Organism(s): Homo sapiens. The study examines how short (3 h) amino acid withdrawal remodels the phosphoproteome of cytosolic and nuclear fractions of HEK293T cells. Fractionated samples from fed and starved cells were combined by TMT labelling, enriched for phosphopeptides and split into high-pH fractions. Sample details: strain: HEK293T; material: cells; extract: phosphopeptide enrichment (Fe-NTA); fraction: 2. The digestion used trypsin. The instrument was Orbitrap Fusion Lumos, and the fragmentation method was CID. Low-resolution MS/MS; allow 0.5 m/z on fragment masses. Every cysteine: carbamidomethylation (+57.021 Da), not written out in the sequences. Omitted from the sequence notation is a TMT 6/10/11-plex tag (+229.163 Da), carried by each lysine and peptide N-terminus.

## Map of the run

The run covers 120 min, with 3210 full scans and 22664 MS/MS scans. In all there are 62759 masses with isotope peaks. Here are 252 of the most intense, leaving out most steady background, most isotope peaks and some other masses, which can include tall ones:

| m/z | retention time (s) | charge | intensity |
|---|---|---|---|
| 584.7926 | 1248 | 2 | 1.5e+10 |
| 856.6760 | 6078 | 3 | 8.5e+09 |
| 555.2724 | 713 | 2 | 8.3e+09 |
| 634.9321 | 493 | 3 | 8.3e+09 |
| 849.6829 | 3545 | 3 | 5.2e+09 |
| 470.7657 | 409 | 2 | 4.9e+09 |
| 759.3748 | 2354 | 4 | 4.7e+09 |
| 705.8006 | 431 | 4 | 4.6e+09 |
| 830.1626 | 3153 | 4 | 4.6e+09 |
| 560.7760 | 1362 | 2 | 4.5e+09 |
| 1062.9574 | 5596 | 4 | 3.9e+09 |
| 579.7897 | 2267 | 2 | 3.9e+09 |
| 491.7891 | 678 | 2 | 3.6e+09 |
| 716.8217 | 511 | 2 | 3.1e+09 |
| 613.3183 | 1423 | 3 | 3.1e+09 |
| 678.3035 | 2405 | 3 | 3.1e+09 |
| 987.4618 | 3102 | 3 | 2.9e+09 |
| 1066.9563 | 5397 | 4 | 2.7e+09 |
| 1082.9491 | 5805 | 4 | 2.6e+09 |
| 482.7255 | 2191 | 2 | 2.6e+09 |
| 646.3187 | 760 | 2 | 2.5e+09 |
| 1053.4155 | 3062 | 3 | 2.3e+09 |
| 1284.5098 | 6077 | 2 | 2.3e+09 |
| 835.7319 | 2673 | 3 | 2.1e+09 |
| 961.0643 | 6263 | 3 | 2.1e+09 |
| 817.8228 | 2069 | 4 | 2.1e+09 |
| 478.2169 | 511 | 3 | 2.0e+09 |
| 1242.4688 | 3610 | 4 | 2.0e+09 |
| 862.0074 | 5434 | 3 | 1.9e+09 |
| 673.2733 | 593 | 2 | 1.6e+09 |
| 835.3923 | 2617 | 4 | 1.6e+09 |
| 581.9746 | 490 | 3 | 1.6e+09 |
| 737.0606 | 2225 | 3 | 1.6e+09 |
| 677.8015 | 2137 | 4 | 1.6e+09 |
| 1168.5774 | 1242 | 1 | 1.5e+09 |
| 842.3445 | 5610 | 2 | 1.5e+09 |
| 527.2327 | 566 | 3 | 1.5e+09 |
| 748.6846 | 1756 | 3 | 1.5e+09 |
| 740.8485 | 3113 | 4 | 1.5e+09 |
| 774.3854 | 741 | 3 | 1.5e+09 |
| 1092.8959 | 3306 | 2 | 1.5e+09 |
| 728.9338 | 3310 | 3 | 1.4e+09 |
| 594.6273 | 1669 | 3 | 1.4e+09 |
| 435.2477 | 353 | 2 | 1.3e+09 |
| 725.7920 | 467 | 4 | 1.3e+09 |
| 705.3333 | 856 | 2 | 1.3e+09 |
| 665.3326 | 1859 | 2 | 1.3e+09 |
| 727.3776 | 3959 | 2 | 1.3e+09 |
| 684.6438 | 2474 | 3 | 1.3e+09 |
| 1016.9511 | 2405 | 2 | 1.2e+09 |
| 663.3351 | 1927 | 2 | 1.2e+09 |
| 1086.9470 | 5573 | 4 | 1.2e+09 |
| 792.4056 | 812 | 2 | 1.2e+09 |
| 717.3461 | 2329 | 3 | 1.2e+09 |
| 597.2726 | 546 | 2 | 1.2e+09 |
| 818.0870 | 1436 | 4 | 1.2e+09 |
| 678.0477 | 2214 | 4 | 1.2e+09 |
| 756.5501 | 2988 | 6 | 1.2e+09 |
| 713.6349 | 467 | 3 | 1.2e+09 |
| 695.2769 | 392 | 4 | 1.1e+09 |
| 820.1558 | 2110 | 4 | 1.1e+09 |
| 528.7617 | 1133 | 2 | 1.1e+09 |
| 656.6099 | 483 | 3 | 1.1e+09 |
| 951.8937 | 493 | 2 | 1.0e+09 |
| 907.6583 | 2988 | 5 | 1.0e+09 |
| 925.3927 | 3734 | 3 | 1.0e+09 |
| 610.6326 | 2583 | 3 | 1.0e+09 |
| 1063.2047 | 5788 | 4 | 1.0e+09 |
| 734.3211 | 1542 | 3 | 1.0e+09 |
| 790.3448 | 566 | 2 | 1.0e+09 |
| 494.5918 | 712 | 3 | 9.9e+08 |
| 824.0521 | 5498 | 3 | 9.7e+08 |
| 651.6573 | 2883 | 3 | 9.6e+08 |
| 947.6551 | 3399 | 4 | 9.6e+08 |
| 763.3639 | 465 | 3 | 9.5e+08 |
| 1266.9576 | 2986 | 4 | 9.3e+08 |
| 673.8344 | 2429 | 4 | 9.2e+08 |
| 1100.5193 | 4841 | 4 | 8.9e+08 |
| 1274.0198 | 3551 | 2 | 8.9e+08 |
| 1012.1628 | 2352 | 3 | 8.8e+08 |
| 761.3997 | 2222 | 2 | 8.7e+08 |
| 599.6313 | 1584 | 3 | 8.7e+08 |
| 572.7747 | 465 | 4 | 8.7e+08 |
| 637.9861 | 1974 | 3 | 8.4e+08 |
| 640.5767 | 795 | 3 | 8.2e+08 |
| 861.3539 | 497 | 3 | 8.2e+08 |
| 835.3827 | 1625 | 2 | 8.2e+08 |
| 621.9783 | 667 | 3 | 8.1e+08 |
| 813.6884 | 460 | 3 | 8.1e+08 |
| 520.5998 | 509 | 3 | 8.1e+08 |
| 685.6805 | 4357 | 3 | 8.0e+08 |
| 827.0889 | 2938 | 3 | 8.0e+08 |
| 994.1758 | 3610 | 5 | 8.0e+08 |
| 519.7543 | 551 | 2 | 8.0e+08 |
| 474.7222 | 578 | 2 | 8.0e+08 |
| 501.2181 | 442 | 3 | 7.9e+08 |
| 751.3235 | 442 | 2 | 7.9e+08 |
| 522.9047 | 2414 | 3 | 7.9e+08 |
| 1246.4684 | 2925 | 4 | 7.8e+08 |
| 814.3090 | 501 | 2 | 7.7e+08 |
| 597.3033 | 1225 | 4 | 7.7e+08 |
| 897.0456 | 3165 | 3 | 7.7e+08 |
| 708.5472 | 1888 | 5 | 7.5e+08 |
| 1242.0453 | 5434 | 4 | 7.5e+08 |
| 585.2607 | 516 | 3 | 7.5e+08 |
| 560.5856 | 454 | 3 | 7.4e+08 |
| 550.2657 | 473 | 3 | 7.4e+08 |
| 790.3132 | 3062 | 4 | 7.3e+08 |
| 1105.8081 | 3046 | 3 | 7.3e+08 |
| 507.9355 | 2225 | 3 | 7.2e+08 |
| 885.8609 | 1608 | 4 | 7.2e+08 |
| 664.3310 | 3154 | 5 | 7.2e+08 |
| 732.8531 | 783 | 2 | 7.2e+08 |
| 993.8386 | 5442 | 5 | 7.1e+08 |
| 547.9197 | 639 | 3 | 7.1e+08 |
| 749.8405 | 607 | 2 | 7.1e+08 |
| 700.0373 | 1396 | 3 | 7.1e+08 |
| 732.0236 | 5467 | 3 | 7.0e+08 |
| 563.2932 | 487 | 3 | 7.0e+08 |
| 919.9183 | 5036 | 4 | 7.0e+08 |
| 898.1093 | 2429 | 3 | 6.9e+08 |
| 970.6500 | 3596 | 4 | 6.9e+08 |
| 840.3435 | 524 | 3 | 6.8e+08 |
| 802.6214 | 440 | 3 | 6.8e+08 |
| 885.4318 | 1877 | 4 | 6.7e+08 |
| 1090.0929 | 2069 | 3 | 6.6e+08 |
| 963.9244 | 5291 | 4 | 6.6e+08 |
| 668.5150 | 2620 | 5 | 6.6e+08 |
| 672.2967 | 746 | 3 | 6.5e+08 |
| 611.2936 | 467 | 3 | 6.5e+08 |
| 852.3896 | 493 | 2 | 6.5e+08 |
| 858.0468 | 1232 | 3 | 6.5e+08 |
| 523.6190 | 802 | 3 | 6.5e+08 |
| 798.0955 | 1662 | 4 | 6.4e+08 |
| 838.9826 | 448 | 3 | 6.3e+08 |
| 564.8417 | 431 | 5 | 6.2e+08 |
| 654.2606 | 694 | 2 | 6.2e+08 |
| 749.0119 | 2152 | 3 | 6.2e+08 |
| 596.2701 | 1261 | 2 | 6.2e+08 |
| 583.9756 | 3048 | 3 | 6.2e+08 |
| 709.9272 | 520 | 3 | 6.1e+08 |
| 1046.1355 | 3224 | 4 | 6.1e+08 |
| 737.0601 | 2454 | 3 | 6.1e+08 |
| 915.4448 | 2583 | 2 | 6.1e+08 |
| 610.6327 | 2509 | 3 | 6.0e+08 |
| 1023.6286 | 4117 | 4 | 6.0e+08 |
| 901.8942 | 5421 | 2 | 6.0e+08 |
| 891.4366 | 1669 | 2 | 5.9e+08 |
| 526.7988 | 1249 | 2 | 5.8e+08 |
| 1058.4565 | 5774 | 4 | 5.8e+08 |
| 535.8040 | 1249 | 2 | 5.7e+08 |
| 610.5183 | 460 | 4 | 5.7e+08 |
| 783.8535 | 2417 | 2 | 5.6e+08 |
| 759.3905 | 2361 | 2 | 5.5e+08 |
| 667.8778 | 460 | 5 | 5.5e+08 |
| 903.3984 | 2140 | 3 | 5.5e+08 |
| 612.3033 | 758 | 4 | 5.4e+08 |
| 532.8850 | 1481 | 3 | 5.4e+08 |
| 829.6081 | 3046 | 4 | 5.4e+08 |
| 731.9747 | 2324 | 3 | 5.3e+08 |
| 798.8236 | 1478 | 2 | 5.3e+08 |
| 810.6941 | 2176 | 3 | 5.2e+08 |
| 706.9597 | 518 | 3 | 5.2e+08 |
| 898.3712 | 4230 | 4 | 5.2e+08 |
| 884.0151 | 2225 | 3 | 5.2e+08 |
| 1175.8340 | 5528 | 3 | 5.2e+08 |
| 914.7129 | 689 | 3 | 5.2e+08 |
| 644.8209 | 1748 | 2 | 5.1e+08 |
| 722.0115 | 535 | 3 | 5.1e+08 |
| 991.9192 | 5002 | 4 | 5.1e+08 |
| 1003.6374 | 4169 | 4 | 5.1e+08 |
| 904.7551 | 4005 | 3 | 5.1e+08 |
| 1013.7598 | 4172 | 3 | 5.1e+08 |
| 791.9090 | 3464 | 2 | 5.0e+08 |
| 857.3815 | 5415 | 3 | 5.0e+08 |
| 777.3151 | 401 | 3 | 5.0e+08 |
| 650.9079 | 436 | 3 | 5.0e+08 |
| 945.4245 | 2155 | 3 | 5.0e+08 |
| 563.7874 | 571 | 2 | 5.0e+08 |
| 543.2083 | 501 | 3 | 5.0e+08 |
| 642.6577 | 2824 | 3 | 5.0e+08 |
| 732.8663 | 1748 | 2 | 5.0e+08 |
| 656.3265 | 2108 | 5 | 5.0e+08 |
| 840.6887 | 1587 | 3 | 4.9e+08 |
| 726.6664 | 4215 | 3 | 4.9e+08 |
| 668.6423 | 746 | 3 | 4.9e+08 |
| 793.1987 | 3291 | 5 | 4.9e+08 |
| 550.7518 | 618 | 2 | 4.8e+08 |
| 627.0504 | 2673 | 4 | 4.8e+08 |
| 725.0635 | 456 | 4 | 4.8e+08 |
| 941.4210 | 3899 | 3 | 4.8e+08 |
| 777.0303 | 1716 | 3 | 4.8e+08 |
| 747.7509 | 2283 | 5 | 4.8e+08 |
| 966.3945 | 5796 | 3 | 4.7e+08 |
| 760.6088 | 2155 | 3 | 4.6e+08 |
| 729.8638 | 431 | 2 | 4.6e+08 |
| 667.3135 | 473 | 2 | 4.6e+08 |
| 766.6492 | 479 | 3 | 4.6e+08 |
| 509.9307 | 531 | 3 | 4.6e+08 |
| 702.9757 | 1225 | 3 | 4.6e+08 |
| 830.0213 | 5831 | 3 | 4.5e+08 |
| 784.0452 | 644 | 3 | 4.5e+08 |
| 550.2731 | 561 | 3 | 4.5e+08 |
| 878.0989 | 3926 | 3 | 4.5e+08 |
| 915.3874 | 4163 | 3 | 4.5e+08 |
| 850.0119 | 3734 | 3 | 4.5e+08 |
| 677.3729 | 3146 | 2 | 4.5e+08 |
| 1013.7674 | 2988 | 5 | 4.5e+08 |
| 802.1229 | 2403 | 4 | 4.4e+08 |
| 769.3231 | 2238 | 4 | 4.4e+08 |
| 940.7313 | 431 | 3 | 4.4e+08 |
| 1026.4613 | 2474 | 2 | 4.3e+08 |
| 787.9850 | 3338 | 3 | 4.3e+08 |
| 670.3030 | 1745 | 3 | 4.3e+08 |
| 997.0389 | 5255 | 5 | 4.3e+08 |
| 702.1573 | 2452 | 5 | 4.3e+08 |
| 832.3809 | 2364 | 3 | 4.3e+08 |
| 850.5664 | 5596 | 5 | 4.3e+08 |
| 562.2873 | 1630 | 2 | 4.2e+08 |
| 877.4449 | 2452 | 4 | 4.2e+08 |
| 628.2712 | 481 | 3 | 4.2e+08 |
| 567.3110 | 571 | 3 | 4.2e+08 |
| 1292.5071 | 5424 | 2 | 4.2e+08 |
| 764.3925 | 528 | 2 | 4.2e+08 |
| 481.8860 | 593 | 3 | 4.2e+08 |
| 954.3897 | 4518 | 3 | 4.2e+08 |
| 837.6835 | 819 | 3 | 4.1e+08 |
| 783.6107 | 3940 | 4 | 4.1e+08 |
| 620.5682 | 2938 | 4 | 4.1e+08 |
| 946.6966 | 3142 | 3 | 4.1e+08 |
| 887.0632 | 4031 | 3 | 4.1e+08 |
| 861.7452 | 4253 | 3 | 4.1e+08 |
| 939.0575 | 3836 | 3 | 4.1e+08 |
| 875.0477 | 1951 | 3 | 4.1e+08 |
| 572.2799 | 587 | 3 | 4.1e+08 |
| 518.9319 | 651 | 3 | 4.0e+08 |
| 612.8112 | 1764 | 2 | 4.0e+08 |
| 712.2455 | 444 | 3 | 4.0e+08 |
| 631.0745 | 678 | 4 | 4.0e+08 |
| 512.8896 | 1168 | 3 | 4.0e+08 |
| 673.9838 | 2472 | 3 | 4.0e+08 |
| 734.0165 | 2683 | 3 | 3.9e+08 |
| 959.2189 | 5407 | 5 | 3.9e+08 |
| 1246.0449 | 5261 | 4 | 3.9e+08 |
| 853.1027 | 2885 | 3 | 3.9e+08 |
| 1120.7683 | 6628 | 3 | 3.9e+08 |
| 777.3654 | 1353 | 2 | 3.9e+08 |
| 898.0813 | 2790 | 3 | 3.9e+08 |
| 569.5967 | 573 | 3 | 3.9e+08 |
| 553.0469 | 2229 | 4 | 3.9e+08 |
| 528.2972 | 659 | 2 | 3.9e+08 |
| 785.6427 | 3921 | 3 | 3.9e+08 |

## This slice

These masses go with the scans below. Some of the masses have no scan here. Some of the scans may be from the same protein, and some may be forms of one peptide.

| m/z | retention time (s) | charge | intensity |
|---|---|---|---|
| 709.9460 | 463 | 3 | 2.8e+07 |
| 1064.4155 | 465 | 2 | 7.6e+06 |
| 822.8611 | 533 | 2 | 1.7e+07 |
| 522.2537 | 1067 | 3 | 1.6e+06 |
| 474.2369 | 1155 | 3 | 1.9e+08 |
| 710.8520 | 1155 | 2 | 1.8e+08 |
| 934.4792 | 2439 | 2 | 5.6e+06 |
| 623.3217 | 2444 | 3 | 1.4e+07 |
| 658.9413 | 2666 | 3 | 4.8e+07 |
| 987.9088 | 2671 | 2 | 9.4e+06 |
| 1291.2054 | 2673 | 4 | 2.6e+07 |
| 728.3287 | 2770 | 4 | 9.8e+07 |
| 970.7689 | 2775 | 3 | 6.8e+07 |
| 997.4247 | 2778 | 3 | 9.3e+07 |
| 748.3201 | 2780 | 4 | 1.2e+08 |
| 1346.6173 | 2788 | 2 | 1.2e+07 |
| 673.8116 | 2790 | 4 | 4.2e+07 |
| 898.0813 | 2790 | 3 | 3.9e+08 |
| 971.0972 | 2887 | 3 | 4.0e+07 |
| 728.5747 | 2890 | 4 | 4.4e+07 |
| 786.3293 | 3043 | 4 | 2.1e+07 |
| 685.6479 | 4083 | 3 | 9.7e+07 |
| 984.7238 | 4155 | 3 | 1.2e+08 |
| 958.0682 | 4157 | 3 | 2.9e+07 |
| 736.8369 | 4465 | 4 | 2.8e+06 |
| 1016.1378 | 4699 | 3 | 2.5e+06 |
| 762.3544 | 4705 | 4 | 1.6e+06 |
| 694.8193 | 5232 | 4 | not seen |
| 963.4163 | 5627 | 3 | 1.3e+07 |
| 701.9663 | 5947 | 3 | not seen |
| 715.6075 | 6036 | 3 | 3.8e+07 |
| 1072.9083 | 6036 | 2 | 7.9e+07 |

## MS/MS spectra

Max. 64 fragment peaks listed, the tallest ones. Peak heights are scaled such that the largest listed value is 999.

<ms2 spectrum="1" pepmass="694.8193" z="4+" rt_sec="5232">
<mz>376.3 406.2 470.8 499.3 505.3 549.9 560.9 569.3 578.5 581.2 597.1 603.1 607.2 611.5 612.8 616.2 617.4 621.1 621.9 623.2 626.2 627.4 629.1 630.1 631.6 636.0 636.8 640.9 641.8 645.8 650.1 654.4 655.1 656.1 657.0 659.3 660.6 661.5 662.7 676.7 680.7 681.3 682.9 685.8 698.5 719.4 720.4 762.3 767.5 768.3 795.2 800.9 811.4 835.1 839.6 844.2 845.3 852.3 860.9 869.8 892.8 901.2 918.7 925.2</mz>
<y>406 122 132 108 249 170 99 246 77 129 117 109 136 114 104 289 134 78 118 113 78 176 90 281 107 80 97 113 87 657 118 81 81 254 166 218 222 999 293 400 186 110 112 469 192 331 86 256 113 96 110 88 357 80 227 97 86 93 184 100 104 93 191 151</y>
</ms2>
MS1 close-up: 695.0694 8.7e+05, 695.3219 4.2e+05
Best candidate: NGILAIEGTGSDVDDDMS[Phospho]GDEK
ID confidence: moderate
Competing matches: NGILAIEGTGS[Phospho]DVDDDMSGDEK (very low); NGILAIEGT[Phospho]GSDVDDDMSGDEK (very low)
Protein: Ubiquitin carboxyl-terminal hydrolase 9X (USP9X, Q93008)
Assignments (best match):
m/z 661.5: y10-H3PO4^2+
m/z 376.3: y1
m/z 811.4: y12^2+
m/z 505.3: y2
m/z 698.5: b5
m/z 627.4: b4
m/z 621.9: b11^2+
m/z 844.2: b15^2+ or y5
m/z 835.1: b15-H2O^2+
m/z 578.5: b10^2+

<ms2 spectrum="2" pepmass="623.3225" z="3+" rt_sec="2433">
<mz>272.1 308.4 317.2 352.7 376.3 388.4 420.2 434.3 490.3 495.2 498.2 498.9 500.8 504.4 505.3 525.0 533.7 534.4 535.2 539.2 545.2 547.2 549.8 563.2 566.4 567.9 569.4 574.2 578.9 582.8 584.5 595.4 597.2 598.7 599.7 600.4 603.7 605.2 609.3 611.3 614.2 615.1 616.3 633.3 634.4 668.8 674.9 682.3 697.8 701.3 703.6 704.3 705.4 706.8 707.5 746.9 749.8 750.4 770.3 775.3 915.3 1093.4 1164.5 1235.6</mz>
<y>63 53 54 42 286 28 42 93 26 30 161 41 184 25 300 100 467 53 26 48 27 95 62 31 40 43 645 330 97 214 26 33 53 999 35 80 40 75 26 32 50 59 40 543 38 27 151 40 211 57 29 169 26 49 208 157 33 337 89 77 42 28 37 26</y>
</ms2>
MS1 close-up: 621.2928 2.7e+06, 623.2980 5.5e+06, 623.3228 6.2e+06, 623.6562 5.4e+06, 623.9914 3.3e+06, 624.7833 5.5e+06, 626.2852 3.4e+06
Best candidate: EATGLS[Phospho]PQAAQEK
ID confidence: very high
Protein: Zinc finger protein with KRAB and SCAN domains 1 (ZKSCAN1, P17029)
Assignments:
m/z 569.4: b10-H3PO4^2+
m/z 633.3: y3
m/z 533.7: b9-H3PO4^2+
m/z 574.2: b9-H2O^2+
m/z 505.3: y2
m/z 376.3: y1
m/z 582.8: b9^2+
m/z 697.8: b12-H3PO4^2+
m/z 500.8: y7^2+
m/z 704.3: y4
m/z 498.2: b8-H3PO4^2+
m/z 746.9: b12^2+
m/z 547.2: b8^2+
m/z 434.3: b7-H3PO4^2+
m/z 770.3: b6-H3PO4
m/z 775.3: y5
m/z 317.2: y3^2+
m/z 352.7: y4^2+
m/z 616.3: y3-NH3
m/z 682.3: b11^2+
m/z 634.4: y3 13C
m/z 1164.5: b9
m/z 1093.4: b8
m/z 584.5: y8^2+
m/z 705.4: y4 13C
m/z 1235.6: b10

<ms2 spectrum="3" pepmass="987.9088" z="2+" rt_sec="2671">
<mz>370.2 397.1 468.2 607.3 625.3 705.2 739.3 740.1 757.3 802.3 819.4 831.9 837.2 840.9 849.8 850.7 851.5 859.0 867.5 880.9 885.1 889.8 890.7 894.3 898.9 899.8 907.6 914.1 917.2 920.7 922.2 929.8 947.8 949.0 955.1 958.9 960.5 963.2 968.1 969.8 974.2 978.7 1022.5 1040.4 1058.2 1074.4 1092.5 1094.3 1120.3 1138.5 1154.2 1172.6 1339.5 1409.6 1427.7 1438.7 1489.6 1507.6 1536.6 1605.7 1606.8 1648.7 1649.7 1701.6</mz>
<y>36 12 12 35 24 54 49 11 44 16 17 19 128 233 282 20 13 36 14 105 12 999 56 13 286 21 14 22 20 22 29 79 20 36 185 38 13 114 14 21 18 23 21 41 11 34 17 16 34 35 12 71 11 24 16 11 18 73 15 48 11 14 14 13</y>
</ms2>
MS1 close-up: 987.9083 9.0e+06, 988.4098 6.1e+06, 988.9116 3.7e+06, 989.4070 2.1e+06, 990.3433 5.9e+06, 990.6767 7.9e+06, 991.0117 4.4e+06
Best candidate: S[Phospho]APAS[Phospho]PTHPGLMS[Phospho]PR
ID confidence: very high
Protein: Forkhead box protein K1 (FOXK1, P85037)
Assignments:
m/z 837.2: y7
m/z 1507.6: y13
m/z 1172.6: y10
m/z 705.2: b5-H3PO4
m/z 739.3: y7-H3PO4
m/z 1605.7: b13-H3PO4
m/z 1040.4: b8-H3PO4
m/z 370.2: b2-H3PO4
m/z 1138.5: b8
m/z 1074.4: y10-H3PO4
m/z 1120.3: b8-H2O
m/z 1409.6: y13-H3PO4
m/z 802.3: b6-H3PO4
m/z 1606.8: b13-H3PO4 13C
m/z 1438.7: b12-H3PO4
m/z 740.1: y7-H3PO4 13C

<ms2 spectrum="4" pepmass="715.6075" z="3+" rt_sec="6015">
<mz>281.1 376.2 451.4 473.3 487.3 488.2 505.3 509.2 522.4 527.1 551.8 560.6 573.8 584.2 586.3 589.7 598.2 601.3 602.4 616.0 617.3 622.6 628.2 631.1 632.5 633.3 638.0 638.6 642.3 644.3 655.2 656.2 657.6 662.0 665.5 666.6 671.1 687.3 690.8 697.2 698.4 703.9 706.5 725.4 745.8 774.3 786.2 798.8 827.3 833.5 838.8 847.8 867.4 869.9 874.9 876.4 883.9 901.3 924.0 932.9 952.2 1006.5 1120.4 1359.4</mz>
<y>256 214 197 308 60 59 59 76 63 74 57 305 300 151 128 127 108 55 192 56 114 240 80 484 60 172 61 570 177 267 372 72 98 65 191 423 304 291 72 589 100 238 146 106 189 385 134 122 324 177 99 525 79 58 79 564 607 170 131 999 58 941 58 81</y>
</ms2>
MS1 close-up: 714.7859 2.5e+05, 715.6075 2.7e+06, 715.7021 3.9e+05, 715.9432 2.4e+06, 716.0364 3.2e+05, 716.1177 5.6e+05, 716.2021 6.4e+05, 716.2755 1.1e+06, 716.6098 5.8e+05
Best candidate: EESEES[Phospho]DEDMGFGLFD
ID confidence: high
Protein: Putative ribosomal protein uL10-like (RPLP0P6, Q8NHW5) (or a close relative)
Assignments:
m/z 932.9: b14^2+
m/z 1006.5: b15^2+
m/z 883.9: b14-H3PO4^2+
m/z 697.2: b10-H3PO4^2+
m/z 876.4: b13^2+
m/z 847.8: b12^2+
m/z 631.1: b9-H3PO4^2+
m/z 774.3: b11^2+
m/z 655.2: y6
m/z 827.3: b13-H3PO4^2+
m/z 573.8: b8-H3PO4^2+
m/z 281.1: y2
m/z 622.6: b8^2+
m/z 376.2: y3-H2O
m/z 451.4: y4
m/z 745.8: b10^2+
m/z 833.5: b5
m/z 901.3: y8
m/z 786.2: y7
m/z 924.0: b14-H2O^2+
m/z 798.8: b12-H3PO4^2+
m/z 598.2: y5
m/z 725.4: b11-H3PO4^2+
m/z 838.8: b12-H2O^2+
m/z 1359.4: b9
m/z 867.4: b13-H2O^2+
m/z 656.2: y6 13C

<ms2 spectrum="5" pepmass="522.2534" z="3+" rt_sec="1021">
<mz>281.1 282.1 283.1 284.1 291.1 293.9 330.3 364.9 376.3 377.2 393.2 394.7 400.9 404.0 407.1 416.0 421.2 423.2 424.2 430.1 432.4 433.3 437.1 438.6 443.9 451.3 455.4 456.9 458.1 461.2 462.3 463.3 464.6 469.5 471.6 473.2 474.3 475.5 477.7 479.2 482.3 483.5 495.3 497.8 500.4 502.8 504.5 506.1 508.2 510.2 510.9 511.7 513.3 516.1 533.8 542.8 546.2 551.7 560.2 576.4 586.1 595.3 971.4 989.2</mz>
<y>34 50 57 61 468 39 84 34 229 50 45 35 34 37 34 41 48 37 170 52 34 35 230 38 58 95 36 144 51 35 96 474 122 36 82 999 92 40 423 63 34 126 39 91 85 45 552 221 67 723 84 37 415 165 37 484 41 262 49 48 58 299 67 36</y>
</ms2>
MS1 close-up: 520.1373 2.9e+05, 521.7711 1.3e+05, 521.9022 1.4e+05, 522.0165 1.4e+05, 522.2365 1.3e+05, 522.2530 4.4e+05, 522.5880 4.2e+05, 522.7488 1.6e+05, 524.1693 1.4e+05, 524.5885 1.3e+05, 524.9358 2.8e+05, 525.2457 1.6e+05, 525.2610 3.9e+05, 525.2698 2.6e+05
Best candidate: SDSDS[Phospho]STLSK
ID confidence: very low
Competing matches: SDS[Phospho]DSSTLSK (very low); SDSDSS[Phospho]TLSK (very low); SDSDSST[Phospho]LSK (very low)
Protein: Protein KIBRA (WWC1, Q8IX03), if the peptide is right
Assignments (best match):
m/z 542.8: b8-H2O^2+
m/z 463.3: y2
m/z 595.3: b9^2+
m/z 551.7: b8^2+
m/z 376.3: y1
m/z 377.2: y1 13C
m/z 576.4: y3
m/z 502.8: b8-H3PO4^2+
m/z 495.3: b7^2+
m/z 989.2: b7
m/z 432.4: b2

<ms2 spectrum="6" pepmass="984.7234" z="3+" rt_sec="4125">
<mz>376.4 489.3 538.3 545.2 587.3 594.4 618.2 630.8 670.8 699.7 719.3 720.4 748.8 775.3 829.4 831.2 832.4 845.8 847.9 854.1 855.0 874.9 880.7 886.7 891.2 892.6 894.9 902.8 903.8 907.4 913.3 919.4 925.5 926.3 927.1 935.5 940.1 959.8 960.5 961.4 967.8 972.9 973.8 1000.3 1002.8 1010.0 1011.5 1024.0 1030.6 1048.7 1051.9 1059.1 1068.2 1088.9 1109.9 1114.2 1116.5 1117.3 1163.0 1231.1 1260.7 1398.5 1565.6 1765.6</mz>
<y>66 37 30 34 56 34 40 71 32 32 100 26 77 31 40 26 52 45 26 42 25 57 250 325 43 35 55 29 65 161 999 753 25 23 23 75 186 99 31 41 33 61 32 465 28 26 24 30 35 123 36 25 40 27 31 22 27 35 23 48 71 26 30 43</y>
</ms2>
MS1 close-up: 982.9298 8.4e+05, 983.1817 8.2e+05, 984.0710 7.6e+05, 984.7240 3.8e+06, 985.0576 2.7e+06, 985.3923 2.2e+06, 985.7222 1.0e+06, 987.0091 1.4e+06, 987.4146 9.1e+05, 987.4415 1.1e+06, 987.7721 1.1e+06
Best candidate: none found

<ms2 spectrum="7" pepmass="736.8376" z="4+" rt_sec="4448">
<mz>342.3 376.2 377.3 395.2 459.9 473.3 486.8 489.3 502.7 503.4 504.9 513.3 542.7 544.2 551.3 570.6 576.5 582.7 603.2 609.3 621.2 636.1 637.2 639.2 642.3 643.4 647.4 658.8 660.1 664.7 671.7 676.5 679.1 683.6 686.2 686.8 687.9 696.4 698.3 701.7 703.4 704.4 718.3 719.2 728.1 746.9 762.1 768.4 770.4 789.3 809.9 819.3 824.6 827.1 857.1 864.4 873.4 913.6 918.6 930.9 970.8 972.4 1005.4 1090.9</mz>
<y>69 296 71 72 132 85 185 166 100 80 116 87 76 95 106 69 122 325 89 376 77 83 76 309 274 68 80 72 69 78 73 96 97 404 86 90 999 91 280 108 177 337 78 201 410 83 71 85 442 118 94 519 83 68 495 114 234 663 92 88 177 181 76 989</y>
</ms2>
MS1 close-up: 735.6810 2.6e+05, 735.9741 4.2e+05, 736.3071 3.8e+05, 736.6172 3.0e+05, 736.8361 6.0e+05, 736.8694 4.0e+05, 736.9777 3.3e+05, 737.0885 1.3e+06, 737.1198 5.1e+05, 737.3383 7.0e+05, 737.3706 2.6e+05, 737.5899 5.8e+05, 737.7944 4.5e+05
Best candidate: ALVEFES[Phospho]NPEETREPGS[Phospho]PPSVQR
ID confidence: moderate
Competing matches: ALVEFESNPEET[Phospho]REPGS[Phospho]PPSVQR (very low)
Protein: Coiled-coil domain-containing protein 86 (CCDC86, Q9H6F5)
Assignments (best match):
m/z 819.3: b12-H2O^2+
m/z 683.6: y6
m/z 582.7: y15^3+
m/z 642.3: b4
m/z 873.4: y15^2+
m/z 970.8: b15-H3PO4^2+ or b14^2+
m/z 489.3: y4
m/z 789.3: b5
m/z 502.7: y9^2+
m/z 676.5: y17^3+
m/z 918.6: b6
m/z 930.9: y16^2+
m/z 513.3: b3
m/z 824.6: y15-H3PO4^2+ or y14^2+
m/z 342.3: y6^2+
m/z 643.4: b4 13C

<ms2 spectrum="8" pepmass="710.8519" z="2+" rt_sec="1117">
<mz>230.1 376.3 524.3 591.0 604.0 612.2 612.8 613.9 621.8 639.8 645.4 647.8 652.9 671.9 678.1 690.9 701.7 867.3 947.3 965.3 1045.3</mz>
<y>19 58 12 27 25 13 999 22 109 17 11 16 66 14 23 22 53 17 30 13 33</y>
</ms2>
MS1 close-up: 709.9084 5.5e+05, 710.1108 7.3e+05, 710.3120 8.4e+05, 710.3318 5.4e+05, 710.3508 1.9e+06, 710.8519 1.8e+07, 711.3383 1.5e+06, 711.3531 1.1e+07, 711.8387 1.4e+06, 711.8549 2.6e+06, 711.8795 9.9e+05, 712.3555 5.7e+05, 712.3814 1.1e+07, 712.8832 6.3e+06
Best candidate: S[Phospho]RS[Phospho]PLDK
ID confidence: high
Protein: RNA-binding protein 15 (RBM15, Q96T37)
Assignments:
m/z 376.3: y1
m/z 1045.3: b6
m/z 947.3: b6-H3PO4

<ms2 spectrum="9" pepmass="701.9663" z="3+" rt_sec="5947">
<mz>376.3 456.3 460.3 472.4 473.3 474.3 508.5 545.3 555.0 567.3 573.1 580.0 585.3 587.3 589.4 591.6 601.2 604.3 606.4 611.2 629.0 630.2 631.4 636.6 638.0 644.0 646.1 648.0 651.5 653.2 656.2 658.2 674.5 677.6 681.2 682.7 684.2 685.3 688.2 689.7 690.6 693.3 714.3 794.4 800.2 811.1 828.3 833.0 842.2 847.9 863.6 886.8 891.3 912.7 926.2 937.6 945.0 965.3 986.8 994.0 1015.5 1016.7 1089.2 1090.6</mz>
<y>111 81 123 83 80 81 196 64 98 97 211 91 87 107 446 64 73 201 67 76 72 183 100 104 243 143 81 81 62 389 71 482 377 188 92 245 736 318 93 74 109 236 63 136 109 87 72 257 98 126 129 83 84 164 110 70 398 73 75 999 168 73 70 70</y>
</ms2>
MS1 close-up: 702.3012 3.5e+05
Best candidate: IIEEDDAYDFS[Phospho]TDYV
ID confidence: low
Competing matches: IIEEDDAYDFST[Phospho]DYV (very low)
Protein: Guanine nucleotide-binding protein-like 3 (GNL3, Q9BVP2)
Assignments (best match):
m/z 994.0: b14^2+
m/z 945.0: b14-H3PO4^2+
m/z 508.5: b7^2+
m/z 1015.5: b7
m/z 912.7: b13^2+
m/z 863.6: b13-H3PO4^2+
m/z 926.2: y7
m/z 567.3: b3-H2O
m/z 585.3: b3
m/z 811.1: y6
m/z 456.3: b2
m/z 828.3: y7-H3PO4
m/z 1089.2: y8
m/z 714.3: b4

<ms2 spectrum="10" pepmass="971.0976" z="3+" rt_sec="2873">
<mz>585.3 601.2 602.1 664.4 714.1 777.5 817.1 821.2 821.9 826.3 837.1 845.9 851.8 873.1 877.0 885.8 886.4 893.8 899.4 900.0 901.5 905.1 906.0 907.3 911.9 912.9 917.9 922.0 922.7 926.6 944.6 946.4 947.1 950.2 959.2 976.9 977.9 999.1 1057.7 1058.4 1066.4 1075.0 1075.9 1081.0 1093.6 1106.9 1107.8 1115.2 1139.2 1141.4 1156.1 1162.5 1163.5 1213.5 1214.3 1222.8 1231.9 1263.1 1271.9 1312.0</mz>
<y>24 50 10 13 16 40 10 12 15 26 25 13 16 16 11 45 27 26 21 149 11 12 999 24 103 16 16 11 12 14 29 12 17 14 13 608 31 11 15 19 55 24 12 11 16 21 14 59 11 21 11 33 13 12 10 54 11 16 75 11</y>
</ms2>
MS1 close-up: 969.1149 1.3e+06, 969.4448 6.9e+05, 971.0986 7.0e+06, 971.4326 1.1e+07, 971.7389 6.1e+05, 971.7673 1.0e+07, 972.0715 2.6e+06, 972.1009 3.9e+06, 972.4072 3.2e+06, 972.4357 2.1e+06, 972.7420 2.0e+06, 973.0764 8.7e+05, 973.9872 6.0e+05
Best candidate: QQDLHLES[Phospho]PQ[Deamidated]RQPEYSPES[Phospho]PR
ID confidence: low
Competing matches: QQDLHLES[Phospho]PQRQ[Deamidated]PEYSPES[Phospho]PR (very low)
Protein: Coiled-coil domain-containing protein 86 (CCDC86, Q9H6F5), if the peptide is right
Assignments (best match):
m/z 1271.9: b19-H3PO4^2+
m/z 777.5: y13-H3PO4^2+
m/z 1162.5: b8-H3PO4
m/z 826.3: y13^2+
m/z 837.1: b12-H3PO4^2+
m/z 1075.0: b16-H3PO4^2+
m/z 1106.9: y18-H3PO4^2+
m/z 1141.4: y9
m/z 1163.5: b8-H3PO4 13C

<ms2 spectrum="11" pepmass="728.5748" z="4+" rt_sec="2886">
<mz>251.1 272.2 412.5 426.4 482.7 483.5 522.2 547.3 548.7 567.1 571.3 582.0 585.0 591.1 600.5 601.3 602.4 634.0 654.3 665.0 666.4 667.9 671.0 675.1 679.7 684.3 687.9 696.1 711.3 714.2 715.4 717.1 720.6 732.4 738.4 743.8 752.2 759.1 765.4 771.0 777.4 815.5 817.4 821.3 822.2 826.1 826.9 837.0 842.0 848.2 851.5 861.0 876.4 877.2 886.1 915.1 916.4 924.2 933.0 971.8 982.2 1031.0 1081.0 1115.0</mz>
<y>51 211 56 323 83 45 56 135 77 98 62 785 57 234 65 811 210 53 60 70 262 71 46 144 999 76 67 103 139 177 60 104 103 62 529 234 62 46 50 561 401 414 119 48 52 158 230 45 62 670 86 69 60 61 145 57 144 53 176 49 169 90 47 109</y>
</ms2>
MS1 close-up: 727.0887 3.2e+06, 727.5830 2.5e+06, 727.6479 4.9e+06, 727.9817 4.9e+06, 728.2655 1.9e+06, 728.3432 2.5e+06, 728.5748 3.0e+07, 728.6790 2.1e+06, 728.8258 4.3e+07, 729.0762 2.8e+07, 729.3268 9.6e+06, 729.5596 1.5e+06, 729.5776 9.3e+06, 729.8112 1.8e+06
Best candidate: QQDLHLES[Phospho]PQ[Deamidated]RQPEYSPES[Phospho]PR
ID confidence: low
Competing matches: QQDLHLES[Phospho]PQRQ[Deamidated]PEYSPES[Phospho]PR (very low)
Protein: Coiled-coil domain-containing protein 86 (CCDC86, Q9H6F5)
Assignments (best match):
m/z 679.7: b9^2+
m/z 601.3: b3
m/z 582.0: b8-H3PO4^2+
m/z 848.2: b19-H3PO4^3+
m/z 771.0: y18^3+
m/z 777.4: y13-H3PO4^2+ or y12^2+
m/z 426.4: b5^2+
m/z 666.4: b14^3+
m/z 743.8: b10^2+
m/z 591.1: b12^3+ or b13-H3PO4^3+
m/z 272.2: y2
m/z 602.4: b3 13C
m/z 714.2: b4
m/z 982.2: y16-H3PO4^2+
m/z 886.1: b12^2+
m/z 547.3: b7^2+
m/z 817.4: y7-H3PO4 or y13-H2O^2+
m/z 1115.0: b16-H2O^2+
m/z 567.1: y5-H3PO4
m/z 1031.0: y16^2+
m/z 851.5: b5
m/z 482.7: b6^2+
m/z 861.0: y14-H3PO4^2+
m/z 571.3: y9^2+
m/z 752.2: y6
m/z 715.4: b4 13C
m/z 654.3: y6-H3PO4
m/z 522.2: y9-H3PO4^2+
m/z 837.0: b12-H3PO4^2+

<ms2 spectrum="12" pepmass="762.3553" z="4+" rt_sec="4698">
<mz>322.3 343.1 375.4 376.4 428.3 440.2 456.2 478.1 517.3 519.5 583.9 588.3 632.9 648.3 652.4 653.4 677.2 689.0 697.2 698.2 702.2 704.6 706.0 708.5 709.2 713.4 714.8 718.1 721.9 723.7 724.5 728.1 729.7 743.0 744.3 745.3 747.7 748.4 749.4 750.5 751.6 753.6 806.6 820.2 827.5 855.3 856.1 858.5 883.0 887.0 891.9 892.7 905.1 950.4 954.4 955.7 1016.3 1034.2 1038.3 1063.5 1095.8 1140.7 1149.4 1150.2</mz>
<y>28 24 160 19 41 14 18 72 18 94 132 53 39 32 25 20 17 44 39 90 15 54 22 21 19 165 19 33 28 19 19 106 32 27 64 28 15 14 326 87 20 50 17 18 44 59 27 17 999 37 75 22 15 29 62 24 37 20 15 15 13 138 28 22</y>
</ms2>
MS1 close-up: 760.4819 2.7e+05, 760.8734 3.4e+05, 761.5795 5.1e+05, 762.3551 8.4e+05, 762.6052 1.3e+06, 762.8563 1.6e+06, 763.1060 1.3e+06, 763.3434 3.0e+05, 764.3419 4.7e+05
Best candidate: GTEAPAVVT[Phospho]EEEDDDEETAPPVIAPR
ID confidence: high
Competing matches: GTEAPAVVTEEEDDDEET[Phospho]APPVIAPR (very low)
Protein: Serine/threonine-protein kinase PAK 2 (PAK2, Q13177)
Assignments (best match):
m/z 883.0: y16-H2O^2+
m/z 749.4: y7
m/z 375.4: y7^2+
m/z 1140.7: b19-H2O^2+
m/z 583.9: b10-H3PO4^2+
m/z 519.5: b9-H3PO4^2+
m/z 750.5: y7 13C
m/z 891.9: y16^2+
m/z 954.4: b8
m/z 855.3: b7
m/z 588.3: b4
m/z 856.1: b7 13C
m/z 652.4: y6
m/z 343.1: y3

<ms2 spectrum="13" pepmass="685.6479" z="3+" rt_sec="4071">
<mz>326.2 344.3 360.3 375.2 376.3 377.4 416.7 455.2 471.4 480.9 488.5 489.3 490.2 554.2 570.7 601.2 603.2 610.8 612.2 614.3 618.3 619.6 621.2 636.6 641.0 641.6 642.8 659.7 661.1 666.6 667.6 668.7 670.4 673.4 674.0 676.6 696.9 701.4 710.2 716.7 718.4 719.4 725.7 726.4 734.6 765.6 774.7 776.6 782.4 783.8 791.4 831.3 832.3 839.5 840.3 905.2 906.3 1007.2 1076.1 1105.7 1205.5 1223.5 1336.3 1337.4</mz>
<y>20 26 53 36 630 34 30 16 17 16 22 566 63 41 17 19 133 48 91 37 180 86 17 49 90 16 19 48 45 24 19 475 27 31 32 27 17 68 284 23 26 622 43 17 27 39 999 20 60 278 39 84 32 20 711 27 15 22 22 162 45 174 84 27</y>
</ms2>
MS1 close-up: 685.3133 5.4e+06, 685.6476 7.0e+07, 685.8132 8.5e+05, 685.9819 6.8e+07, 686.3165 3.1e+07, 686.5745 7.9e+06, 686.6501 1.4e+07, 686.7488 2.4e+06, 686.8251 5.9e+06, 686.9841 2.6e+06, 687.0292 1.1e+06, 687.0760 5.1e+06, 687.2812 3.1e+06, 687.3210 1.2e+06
Best candidate: SGSS[Phospho]S[Phospho]PDSEITELK
ID confidence: very low
Competing matches: SGS[Phospho]SS[Phospho]PDSEITELK (very low); S[Phospho]GSSS[Phospho]PDSEITELK (very low); SGS[Phospho]S[Phospho]SPDSEITELK (very low)
Protein: CTP synthase 1 (CTPS1, P17812)
Assignments (best match):
m/z 774.7: b12-H2O^2+
m/z 840.3: b13^2+
m/z 376.3: y1
m/z 719.4: y4
m/z 489.3: y2
m/z 668.7: b10^2+
m/z 710.2: b11-H2O^2+
m/z 783.8: b12^2+
m/z 618.3: y3
m/z 1223.5: b9
m/z 603.2: b9-H2O^2+
m/z 612.2: b9^2+
m/z 619.6: b10-H3PO4^2+
m/z 831.3: b13-H2O^2+
m/z 1336.3: b10
m/z 701.4: y4-H2O
m/z 490.2: y2 13C
m/z 360.3: y4^2+
m/z 659.7: b10-H2O^2+
m/z 791.4: b13-H3PO4^2+
m/z 377.4: y1 13C
m/z 416.7: y5^2+
m/z 670.4: b11-H3PO4^2+
m/z 1337.4: b10 13C
m/z 1007.2: b7

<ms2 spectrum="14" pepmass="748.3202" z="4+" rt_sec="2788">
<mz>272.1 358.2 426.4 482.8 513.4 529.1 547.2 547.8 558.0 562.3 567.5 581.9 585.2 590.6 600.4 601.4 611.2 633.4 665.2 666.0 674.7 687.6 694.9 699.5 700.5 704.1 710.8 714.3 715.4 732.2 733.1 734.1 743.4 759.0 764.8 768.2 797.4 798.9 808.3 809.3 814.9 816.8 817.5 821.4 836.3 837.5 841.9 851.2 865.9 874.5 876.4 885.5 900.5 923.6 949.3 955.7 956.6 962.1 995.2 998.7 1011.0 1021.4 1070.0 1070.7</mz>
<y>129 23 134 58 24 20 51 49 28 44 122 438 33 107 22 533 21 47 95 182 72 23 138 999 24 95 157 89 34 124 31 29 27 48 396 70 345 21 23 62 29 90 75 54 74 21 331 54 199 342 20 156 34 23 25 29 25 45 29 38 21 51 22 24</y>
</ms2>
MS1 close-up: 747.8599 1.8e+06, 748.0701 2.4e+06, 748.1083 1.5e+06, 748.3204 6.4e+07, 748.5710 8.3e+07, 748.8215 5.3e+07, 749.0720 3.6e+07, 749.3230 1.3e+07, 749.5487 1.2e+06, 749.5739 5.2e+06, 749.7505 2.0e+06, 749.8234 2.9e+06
Best candidate: QQDLHLES[Phospho]PQRQPEYS[Phospho]PES[Phospho]PR
ID confidence: high
Protein: Coiled-coil domain-containing protein 86 (CCDC86, Q9H6F5)
Assignments:
m/z 601.4: b3
m/z 581.9: b8-H3PO4^2+
m/z 764.8: y18-H3PO4^3+
m/z 797.4: y18^3+
m/z 874.5: b19-H3PO4^3+
m/z 865.9: y13^2+
m/z 666.0: b14^3+ or y10-H2O^2+
m/z 885.5: b12^2+
m/z 694.9: b10-H3PO4^2+
m/z 426.4: b5^2+
m/z 272.1: y2
m/z 590.6: b12^3+ or b13-H3PO4^3+
m/z 665.2: y5
m/z 816.8: y13-H3PO4^2+
m/z 714.3: b4
m/z 836.3: b12-H3PO4^2+
m/z 821.4: b11^2+
m/z 1021.4: y16-H3PO4^2+
m/z 562.3: y9-H3PO4^2+
m/z 900.5: y14-H3PO4^2+
m/z 715.4: b4 13C
m/z 995.2: y7
m/z 358.2: b1

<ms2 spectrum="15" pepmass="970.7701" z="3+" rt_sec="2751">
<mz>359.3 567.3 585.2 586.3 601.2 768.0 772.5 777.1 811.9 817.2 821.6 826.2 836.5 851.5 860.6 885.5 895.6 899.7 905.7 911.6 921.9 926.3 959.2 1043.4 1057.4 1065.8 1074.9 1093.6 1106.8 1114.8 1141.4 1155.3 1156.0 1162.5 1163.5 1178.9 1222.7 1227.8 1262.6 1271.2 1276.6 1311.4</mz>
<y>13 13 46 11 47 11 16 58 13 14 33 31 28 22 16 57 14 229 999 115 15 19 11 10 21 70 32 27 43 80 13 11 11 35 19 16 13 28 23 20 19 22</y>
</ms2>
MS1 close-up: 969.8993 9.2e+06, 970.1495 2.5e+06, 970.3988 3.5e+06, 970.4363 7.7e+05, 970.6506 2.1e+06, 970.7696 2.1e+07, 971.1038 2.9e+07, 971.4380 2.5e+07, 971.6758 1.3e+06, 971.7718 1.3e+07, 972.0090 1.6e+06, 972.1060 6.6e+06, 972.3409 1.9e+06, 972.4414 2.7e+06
Against scan 14, the neutral mass is about 79.96 Da lighter. Shared peaks include scan 14's b3 and b11^2+. Shifted by that mass, divided by the ion's charge: that scan's y5 to 585.2, y13^2+ to 826.2.
Best candidate: QQDLHLES[Phospho]PQRQPEYS[Phospho]PESPR
ID confidence: high
Protein: Coiled-coil domain-containing protein 86 (CCDC86, Q9H6F5)
Assignments:
m/z 1114.8: b16-H3PO4^2+
m/z 777.1: y13-H3PO4^2+
m/z 601.2: b3
m/z 585.2: y5
m/z 1106.8: y18-H3PO4^2+
m/z 1162.5: b8-H3PO4
m/z 821.6: b11^2+
m/z 826.2: y13^2+
m/z 1227.8: b18-H3PO4^2+
m/z 836.5: b12-H3PO4^2+
m/z 1093.6: b7
m/z 851.5: b5
m/z 1271.2: b19-H3PO4^2+
m/z 1163.5: b8-H3PO4 13C

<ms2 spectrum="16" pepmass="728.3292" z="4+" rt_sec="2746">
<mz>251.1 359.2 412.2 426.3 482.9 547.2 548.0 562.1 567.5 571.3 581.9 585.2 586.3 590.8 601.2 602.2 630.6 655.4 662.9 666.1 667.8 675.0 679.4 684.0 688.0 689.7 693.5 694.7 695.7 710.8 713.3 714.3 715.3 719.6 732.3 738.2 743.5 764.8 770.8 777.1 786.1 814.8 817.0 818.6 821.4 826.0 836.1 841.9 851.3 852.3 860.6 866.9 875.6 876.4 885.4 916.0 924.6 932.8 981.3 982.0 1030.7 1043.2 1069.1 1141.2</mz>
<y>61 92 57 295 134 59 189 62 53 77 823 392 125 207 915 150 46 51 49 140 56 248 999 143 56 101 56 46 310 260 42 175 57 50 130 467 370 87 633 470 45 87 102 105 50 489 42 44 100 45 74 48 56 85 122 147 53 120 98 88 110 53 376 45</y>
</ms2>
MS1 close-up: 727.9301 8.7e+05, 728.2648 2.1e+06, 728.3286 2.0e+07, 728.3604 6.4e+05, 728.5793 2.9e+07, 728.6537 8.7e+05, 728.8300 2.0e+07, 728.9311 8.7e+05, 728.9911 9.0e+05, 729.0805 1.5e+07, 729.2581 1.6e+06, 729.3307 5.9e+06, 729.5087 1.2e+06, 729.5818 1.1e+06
Same neutral mass as scan 15, in a different charge state and at about the same time. The peaks in common include scan 15's b3, b5, b11^2+, y5 and y13^2+.
Best candidate: QQDLHLES[Phospho]PQRQPEYS[Phospho]PESPR
ID confidence: high
Protein: Coiled-coil domain-containing protein 86 (CCDC86, Q9H6F5)
Assignments:
m/z 679.4: b9^2+
m/z 601.2: b3
m/z 581.9: b8-H3PO4^2+
m/z 770.8: y18^3+
m/z 826.0: y13^2+
m/z 777.1: y12^2+ or y13-H3PO4^2+
m/z 738.2: y18-H3PO4^3+
m/z 585.2: y5
m/z 743.5: b10^2+
m/z 426.3: b5^2+
m/z 590.8: b12^3+
m/z 714.3: b4
m/z 602.2: b3 13C
m/z 666.1: b14^3+
m/z 482.9: b6^2+
m/z 586.3: y5 13C
m/z 885.4: b12^2+ or b13-H3PO4^2+
m/z 1030.7: y16^2+ or b15-H3PO4^2+
m/z 817.0: y13-H2O^2+
m/z 851.3: b5
m/z 981.3: y16-H3PO4^2+
m/z 359.2: y3
m/z 876.4: b12-H2O^2+
m/z 571.3: y9^2+
m/z 860.6: y14-H3PO4^2+
m/z 547.2: b7^2+
m/z 715.3: b4 13C
m/z 821.4: b11^2+
m/z 852.3: b5 13C
m/z 713.3: y11^2+

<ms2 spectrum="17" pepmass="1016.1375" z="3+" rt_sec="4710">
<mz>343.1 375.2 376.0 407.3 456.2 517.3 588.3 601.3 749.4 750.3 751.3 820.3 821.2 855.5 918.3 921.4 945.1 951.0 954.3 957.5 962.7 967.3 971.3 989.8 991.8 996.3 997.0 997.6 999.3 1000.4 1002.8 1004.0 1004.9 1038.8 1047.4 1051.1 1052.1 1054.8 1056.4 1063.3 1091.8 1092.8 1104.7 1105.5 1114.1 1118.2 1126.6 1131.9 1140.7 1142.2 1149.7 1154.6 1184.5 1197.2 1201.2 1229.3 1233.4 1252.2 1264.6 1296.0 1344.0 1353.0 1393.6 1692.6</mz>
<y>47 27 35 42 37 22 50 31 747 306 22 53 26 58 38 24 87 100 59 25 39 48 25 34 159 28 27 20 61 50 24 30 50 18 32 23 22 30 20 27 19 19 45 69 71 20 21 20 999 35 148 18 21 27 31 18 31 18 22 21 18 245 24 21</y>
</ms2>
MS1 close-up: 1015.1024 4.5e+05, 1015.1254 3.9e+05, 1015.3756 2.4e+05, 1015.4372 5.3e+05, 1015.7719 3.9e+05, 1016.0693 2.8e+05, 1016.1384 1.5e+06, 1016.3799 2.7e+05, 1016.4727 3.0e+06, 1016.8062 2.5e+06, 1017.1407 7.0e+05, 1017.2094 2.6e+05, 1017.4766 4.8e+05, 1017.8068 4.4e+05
The same neutral mass as scan 12, in a different charge state and at about the same time. Recurring here: that scan's b4, b7, b8, y3, y7 and y7^2+.
Best candidate: GTEAPAVVT[Phospho]EEEDDDEETAPPVIAPR
ID confidence: high
Protein: Serine/threonine-protein kinase PAK 2 (PAK2, Q13177)
Assignments:
m/z 1140.7: b19-H2O^2+
m/z 749.4: y7
m/z 750.3: y7 13C
m/z 1353.0: b23^2+
m/z 1149.7: b19^2+
m/z 1114.1: b18^2+
m/z 954.3: b8
m/z 855.5: b7
m/z 820.3: y8
m/z 588.3: b4
m/z 343.1: y3
m/z 456.2: y4
m/z 989.8: b16-H2O^2+
m/z 375.2: y7^2+
m/z 1063.3: b17^2+
m/z 821.2: y8 13C
m/z 921.4: y9
m/z 1393.6: b11
m/z 517.3: b3
m/z 1264.6: b10
m/z 1296.0: b22^2+

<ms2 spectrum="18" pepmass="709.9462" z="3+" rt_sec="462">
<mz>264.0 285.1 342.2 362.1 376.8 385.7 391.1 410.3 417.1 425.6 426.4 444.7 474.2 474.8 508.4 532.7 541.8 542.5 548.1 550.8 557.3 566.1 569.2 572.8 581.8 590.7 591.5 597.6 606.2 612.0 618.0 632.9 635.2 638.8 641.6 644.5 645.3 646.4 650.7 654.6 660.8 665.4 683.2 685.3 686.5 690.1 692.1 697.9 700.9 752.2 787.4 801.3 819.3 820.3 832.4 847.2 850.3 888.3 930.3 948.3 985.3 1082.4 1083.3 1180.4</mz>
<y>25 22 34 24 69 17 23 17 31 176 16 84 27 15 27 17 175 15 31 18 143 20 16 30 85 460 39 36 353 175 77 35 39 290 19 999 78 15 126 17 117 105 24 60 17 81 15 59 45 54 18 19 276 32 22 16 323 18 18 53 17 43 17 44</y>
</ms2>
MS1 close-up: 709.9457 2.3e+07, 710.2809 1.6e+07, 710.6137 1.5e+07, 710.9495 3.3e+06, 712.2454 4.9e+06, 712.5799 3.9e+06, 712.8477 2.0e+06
Best candidate: RNS[Phospho]NS[Phospho]PPS[Phospho]PSSMNQR
ID confidence: high
Protein: Interferon regulatory factor 2-binding protein 2 (IRF2BP2, Q7Z5L9)
Assignments:
m/z 590.7: y10^2+
m/z 606.2: b8-H3PO4^2+
m/z 850.3: b5-H3PO4
m/z 819.3: y7
m/z 425.6: b5-H3PO4^2+
m/z 541.8: y10-H3PO4^2+
m/z 665.4: y11-H2O^2+
m/z 581.8: y10-H2O^2+
m/z 444.7: y8-H3PO4^2+
m/z 948.3: b5
m/z 1180.4: y10
m/z 1082.4: y10-H3PO4
m/z 635.2: y5
m/z 342.2: b4-H3PO4^2+
m/z 820.3: y7 13C
m/z 417.1: y3
m/z 548.1: y4
m/z 474.2: b6-H3PO4^2+
m/z 683.2: b4-H3PO4
m/z 391.1: b4^2+
m/z 888.3: y8-H3PO4

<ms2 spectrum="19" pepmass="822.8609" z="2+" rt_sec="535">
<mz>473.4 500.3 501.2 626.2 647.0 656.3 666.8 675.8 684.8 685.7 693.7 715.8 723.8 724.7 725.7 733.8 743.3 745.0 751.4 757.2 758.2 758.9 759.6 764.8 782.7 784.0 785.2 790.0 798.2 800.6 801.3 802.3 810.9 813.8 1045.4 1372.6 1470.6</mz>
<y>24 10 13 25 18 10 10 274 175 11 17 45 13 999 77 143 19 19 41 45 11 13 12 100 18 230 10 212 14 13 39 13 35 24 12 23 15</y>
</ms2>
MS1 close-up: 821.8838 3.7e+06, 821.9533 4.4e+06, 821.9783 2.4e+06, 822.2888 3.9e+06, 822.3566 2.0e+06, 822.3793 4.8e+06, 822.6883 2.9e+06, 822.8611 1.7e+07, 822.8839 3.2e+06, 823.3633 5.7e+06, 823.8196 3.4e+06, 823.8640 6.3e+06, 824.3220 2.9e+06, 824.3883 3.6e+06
Best candidate: SDS[Phospho]DSSTLS[Phospho]K
ID confidence: very low
Competing matches: S[Phospho]DSDSSTLS[Phospho]K (very low)
Protein: Protein KIBRA (WWC1, Q8IX03), if the peptide is right
Assignments (best match):
m/z 757.2: y4
m/z 801.3: b5
m/z 813.8: parent-H2O^2+
m/z 501.2: b3-H3PO4
m/z 802.3: b5 13C
m/z 758.2: y4 13C

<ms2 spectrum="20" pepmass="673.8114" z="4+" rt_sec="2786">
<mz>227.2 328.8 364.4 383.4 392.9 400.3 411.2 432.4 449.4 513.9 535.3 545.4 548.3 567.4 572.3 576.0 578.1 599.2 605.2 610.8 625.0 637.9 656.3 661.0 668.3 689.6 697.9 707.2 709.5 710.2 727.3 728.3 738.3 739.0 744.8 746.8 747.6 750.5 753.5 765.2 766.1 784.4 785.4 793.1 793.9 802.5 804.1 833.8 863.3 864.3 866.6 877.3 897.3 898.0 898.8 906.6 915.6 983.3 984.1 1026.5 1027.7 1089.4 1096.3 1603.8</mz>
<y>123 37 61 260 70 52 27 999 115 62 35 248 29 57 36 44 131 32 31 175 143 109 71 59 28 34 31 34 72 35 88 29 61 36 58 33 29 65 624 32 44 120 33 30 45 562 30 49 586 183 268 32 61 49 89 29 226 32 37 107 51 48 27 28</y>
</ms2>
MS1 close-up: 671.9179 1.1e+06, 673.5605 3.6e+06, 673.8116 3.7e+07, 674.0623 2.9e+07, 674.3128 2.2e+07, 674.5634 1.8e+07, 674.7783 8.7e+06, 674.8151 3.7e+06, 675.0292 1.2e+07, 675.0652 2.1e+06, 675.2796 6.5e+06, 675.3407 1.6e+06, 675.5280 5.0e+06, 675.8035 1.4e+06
Best candidate: LQQGAGLES[Phospho]PQGQPEPGAAS[Phospho]PQR
ID confidence: very high
Protein: Coiled-coil domain-containing protein 86 (CCDC86, Q9H6F5)
Assignments:
m/z 432.4: y8^2+
m/z 753.5: b13-H3PO4^2+
m/z 863.3: y8
m/z 802.5: b13^2+
m/z 866.6: b15-H3PO4^2+
m/z 383.4: y8-H3PO4^2+ or y7^2+
m/z 545.4: y10^2+
m/z 915.6: b15^2+
m/z 864.3: y8 13C
m/z 784.4: b6
m/z 449.4: b7^2+
m/z 637.9: y12^2+
m/z 1026.5: b8
m/z 898.8: y16^2+
m/z 727.3: b5
m/z 656.3: b4
m/z 750.5: y14^2+
m/z 738.3: b12^2+
m/z 661.0: b11-H3PO4^2+
m/z 400.3: y3
m/z 1027.7: b8 13C
m/z 833.8: y15^2+
m/z 1089.4: y10
m/z 766.1: y7
m/z 785.4: b6 13C
m/z 765.2: y8-H3PO4
m/z 599.2: b3
m/z 728.3: b5 13C
m/z 668.3: y7-H3PO4
m/z 1603.8: b13

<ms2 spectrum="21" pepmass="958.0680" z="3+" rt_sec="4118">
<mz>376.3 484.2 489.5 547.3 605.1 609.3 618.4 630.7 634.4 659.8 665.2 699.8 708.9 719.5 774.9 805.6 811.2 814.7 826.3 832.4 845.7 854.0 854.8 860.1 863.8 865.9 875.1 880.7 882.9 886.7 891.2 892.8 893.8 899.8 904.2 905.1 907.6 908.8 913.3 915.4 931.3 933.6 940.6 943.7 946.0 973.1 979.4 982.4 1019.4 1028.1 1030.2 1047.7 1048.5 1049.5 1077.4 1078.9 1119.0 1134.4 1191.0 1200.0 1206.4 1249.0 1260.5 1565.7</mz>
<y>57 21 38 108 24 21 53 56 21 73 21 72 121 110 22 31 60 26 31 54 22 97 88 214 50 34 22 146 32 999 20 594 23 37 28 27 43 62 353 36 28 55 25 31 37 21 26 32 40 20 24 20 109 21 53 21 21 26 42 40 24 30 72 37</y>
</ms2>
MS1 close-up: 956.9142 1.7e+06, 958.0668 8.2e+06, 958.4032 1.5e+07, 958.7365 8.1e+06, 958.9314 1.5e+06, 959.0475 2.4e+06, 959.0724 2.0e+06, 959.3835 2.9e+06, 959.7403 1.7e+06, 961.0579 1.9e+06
Best candidate: DTYSDRS[Phospho]GS[Phospho]SS[Phospho]PDSEITELK
ID confidence: low
Competing matches: DTYSDRS[Phospho]GSS[Phospho]S[Phospho]PDSEITELK (very low); DTYSDRSGS[Phospho]S[Phospho]S[Phospho]PDSEITELK (very low)
Protein: CTP synthase 1 (CTPS1, P17812)
Assignments (best match):
m/z 913.3: b13^2+
m/z 708.9: y11-H3PO4^2+
m/z 719.5: y4
m/z 1048.5: y7
m/z 547.3: b8-H3PO4^2+
m/z 811.2: b5
m/z 376.3: y1
m/z 832.4: y5
m/z 1077.4: b16^2+
m/z 618.4: y3
m/z 863.8: b13-H3PO4^2+
m/z 1200.0: b19-H3PO4^2+
m/z 982.4: y15-H3PO4^2+
m/z 1249.0: b19^2+
m/z 1134.4: b7
m/z 609.3: b3
m/z 1049.5: y7 13C
m/z 1078.9: b17-H3PO4^2+
m/z 665.2: y10-H3PO4^2+
m/z 484.2: b6^2+

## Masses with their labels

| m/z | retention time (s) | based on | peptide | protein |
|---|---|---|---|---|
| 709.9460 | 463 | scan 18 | RNS[Phospho]NS[Phospho]PPS[Phospho]PSSMNQR | IRF2BP2 |
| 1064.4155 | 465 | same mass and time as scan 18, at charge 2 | RNS[Phospho]NS[Phospho]PPS[Phospho]PSSMNQR | IRF2BP2 |
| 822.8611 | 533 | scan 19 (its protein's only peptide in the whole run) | SDS[Phospho]DSSTLS[Phospho]K (only a guess) | WWC1, if the peptide is right (rests on one peptide) |
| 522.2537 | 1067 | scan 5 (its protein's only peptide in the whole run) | SDSDS[Phospho]STLSK (only a guess) | WWC1, if the peptide is right (rests on one peptide) |
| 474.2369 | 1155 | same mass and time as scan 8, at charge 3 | S[Phospho]RS[Phospho]PLDK | RBM15 |
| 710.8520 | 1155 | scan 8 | S[Phospho]RS[Phospho]PLDK | RBM15 |
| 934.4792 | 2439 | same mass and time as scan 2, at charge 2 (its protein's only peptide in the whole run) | EATGLS[Phospho]PQAAQEK | ZKSCAN1 (rests on one peptide) |
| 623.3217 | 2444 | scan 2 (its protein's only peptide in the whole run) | EATGLS[Phospho]PQAAQEK | ZKSCAN1 (rests on one peptide) |
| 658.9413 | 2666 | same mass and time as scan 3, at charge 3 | S[Phospho]APAS[Phospho]PTHPGLMS[Phospho]PR | FOXK1 |
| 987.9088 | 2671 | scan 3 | S[Phospho]APAS[Phospho]PTHPGLMS[Phospho]PR | FOXK1 |
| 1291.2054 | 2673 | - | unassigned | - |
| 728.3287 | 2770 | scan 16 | QQDLHLES[Phospho]PQRQPEYS[Phospho]PESPR | CCDC86 |
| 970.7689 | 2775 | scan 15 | QQDLHLES[Phospho]PQRQPEYS[Phospho]PESPR | CCDC86 |
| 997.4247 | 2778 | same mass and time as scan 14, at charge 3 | QQDLHLES[Phospho]PQRQPEYS[Phospho]PES[Phospho]PR | CCDC86 |
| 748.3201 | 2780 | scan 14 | QQDLHLES[Phospho]PQRQPEYS[Phospho]PES[Phospho]PR | CCDC86 |
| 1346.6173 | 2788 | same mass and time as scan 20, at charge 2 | LQQGAGLES[Phospho]PQGQPEPGAAS[Phospho]PQR | CCDC86 |
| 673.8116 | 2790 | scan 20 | LQQGAGLES[Phospho]PQGQPEPGAAS[Phospho]PQR | CCDC86 |
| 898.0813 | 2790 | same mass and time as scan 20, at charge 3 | LQQGAGLES[Phospho]PQGQPEPGAAS[Phospho]PQR | CCDC86 |
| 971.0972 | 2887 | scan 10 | QQDLHLES[Phospho]PQ[Deamidated]RQPEYSPES[Phospho]PR (uncertain) | CCDC86, if the peptide is right |
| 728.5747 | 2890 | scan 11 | QQDLHLES[Phospho]PQ[Deamidated]RQPEYSPES[Phospho]PR (uncertain) | CCDC86 |
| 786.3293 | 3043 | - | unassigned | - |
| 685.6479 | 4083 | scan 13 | SGSS[Phospho]S[Phospho]PDSEITELK (site uncertain) | CTPS1 |
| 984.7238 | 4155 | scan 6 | unassigned | - |
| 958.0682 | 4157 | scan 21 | DTYSDRS[Phospho]GS[Phospho]SS[Phospho]PDSEITELK (site uncertain) | CTPS1 |
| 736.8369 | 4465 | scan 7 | ALVEFES[Phospho]NPEETREPGS[Phospho]PPSVQR (site uncertain) | CCDC86 |
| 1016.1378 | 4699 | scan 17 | GTEAPAVVT[Phospho]EEEDDDEETAPPVIAPR | PAK2 |
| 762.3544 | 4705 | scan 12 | GTEAPAVVT[Phospho]EEEDDDEETAPPVIAPR (site uncertain) | PAK2 |
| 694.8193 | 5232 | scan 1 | NGILAIEGTGSDVDDDMS[Phospho]GDEK (site uncertain) | USP9X |
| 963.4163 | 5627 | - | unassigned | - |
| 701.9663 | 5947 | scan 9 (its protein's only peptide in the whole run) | IIEEDDAYDFS[Phospho]TDYV (site uncertain) | GNL3 (rests on one peptide) |
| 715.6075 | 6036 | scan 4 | EESEES[Phospho]DEDMGFGLFD | RPLP0P6 (or a close relative) |
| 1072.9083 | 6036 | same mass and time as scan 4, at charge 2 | EESEES[Phospho]DEDMGFGLFD | RPLP0P6 (or a close relative) |

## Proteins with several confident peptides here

- Scans 7, 11, 14, 15, 16 and 20: 3 peptides of Coiled-coil domain-containing protein 86 (CCDC86, Q9H6F5). These scans cover residues 31-53 and 72-115 of its 360 residues. Scan 10 may belong here too.
- Scans 13 and 21: 2 peptides of CTP synthase 1 (CTPS1, P17812). These scans cover residues 565-584 of its 591 residues.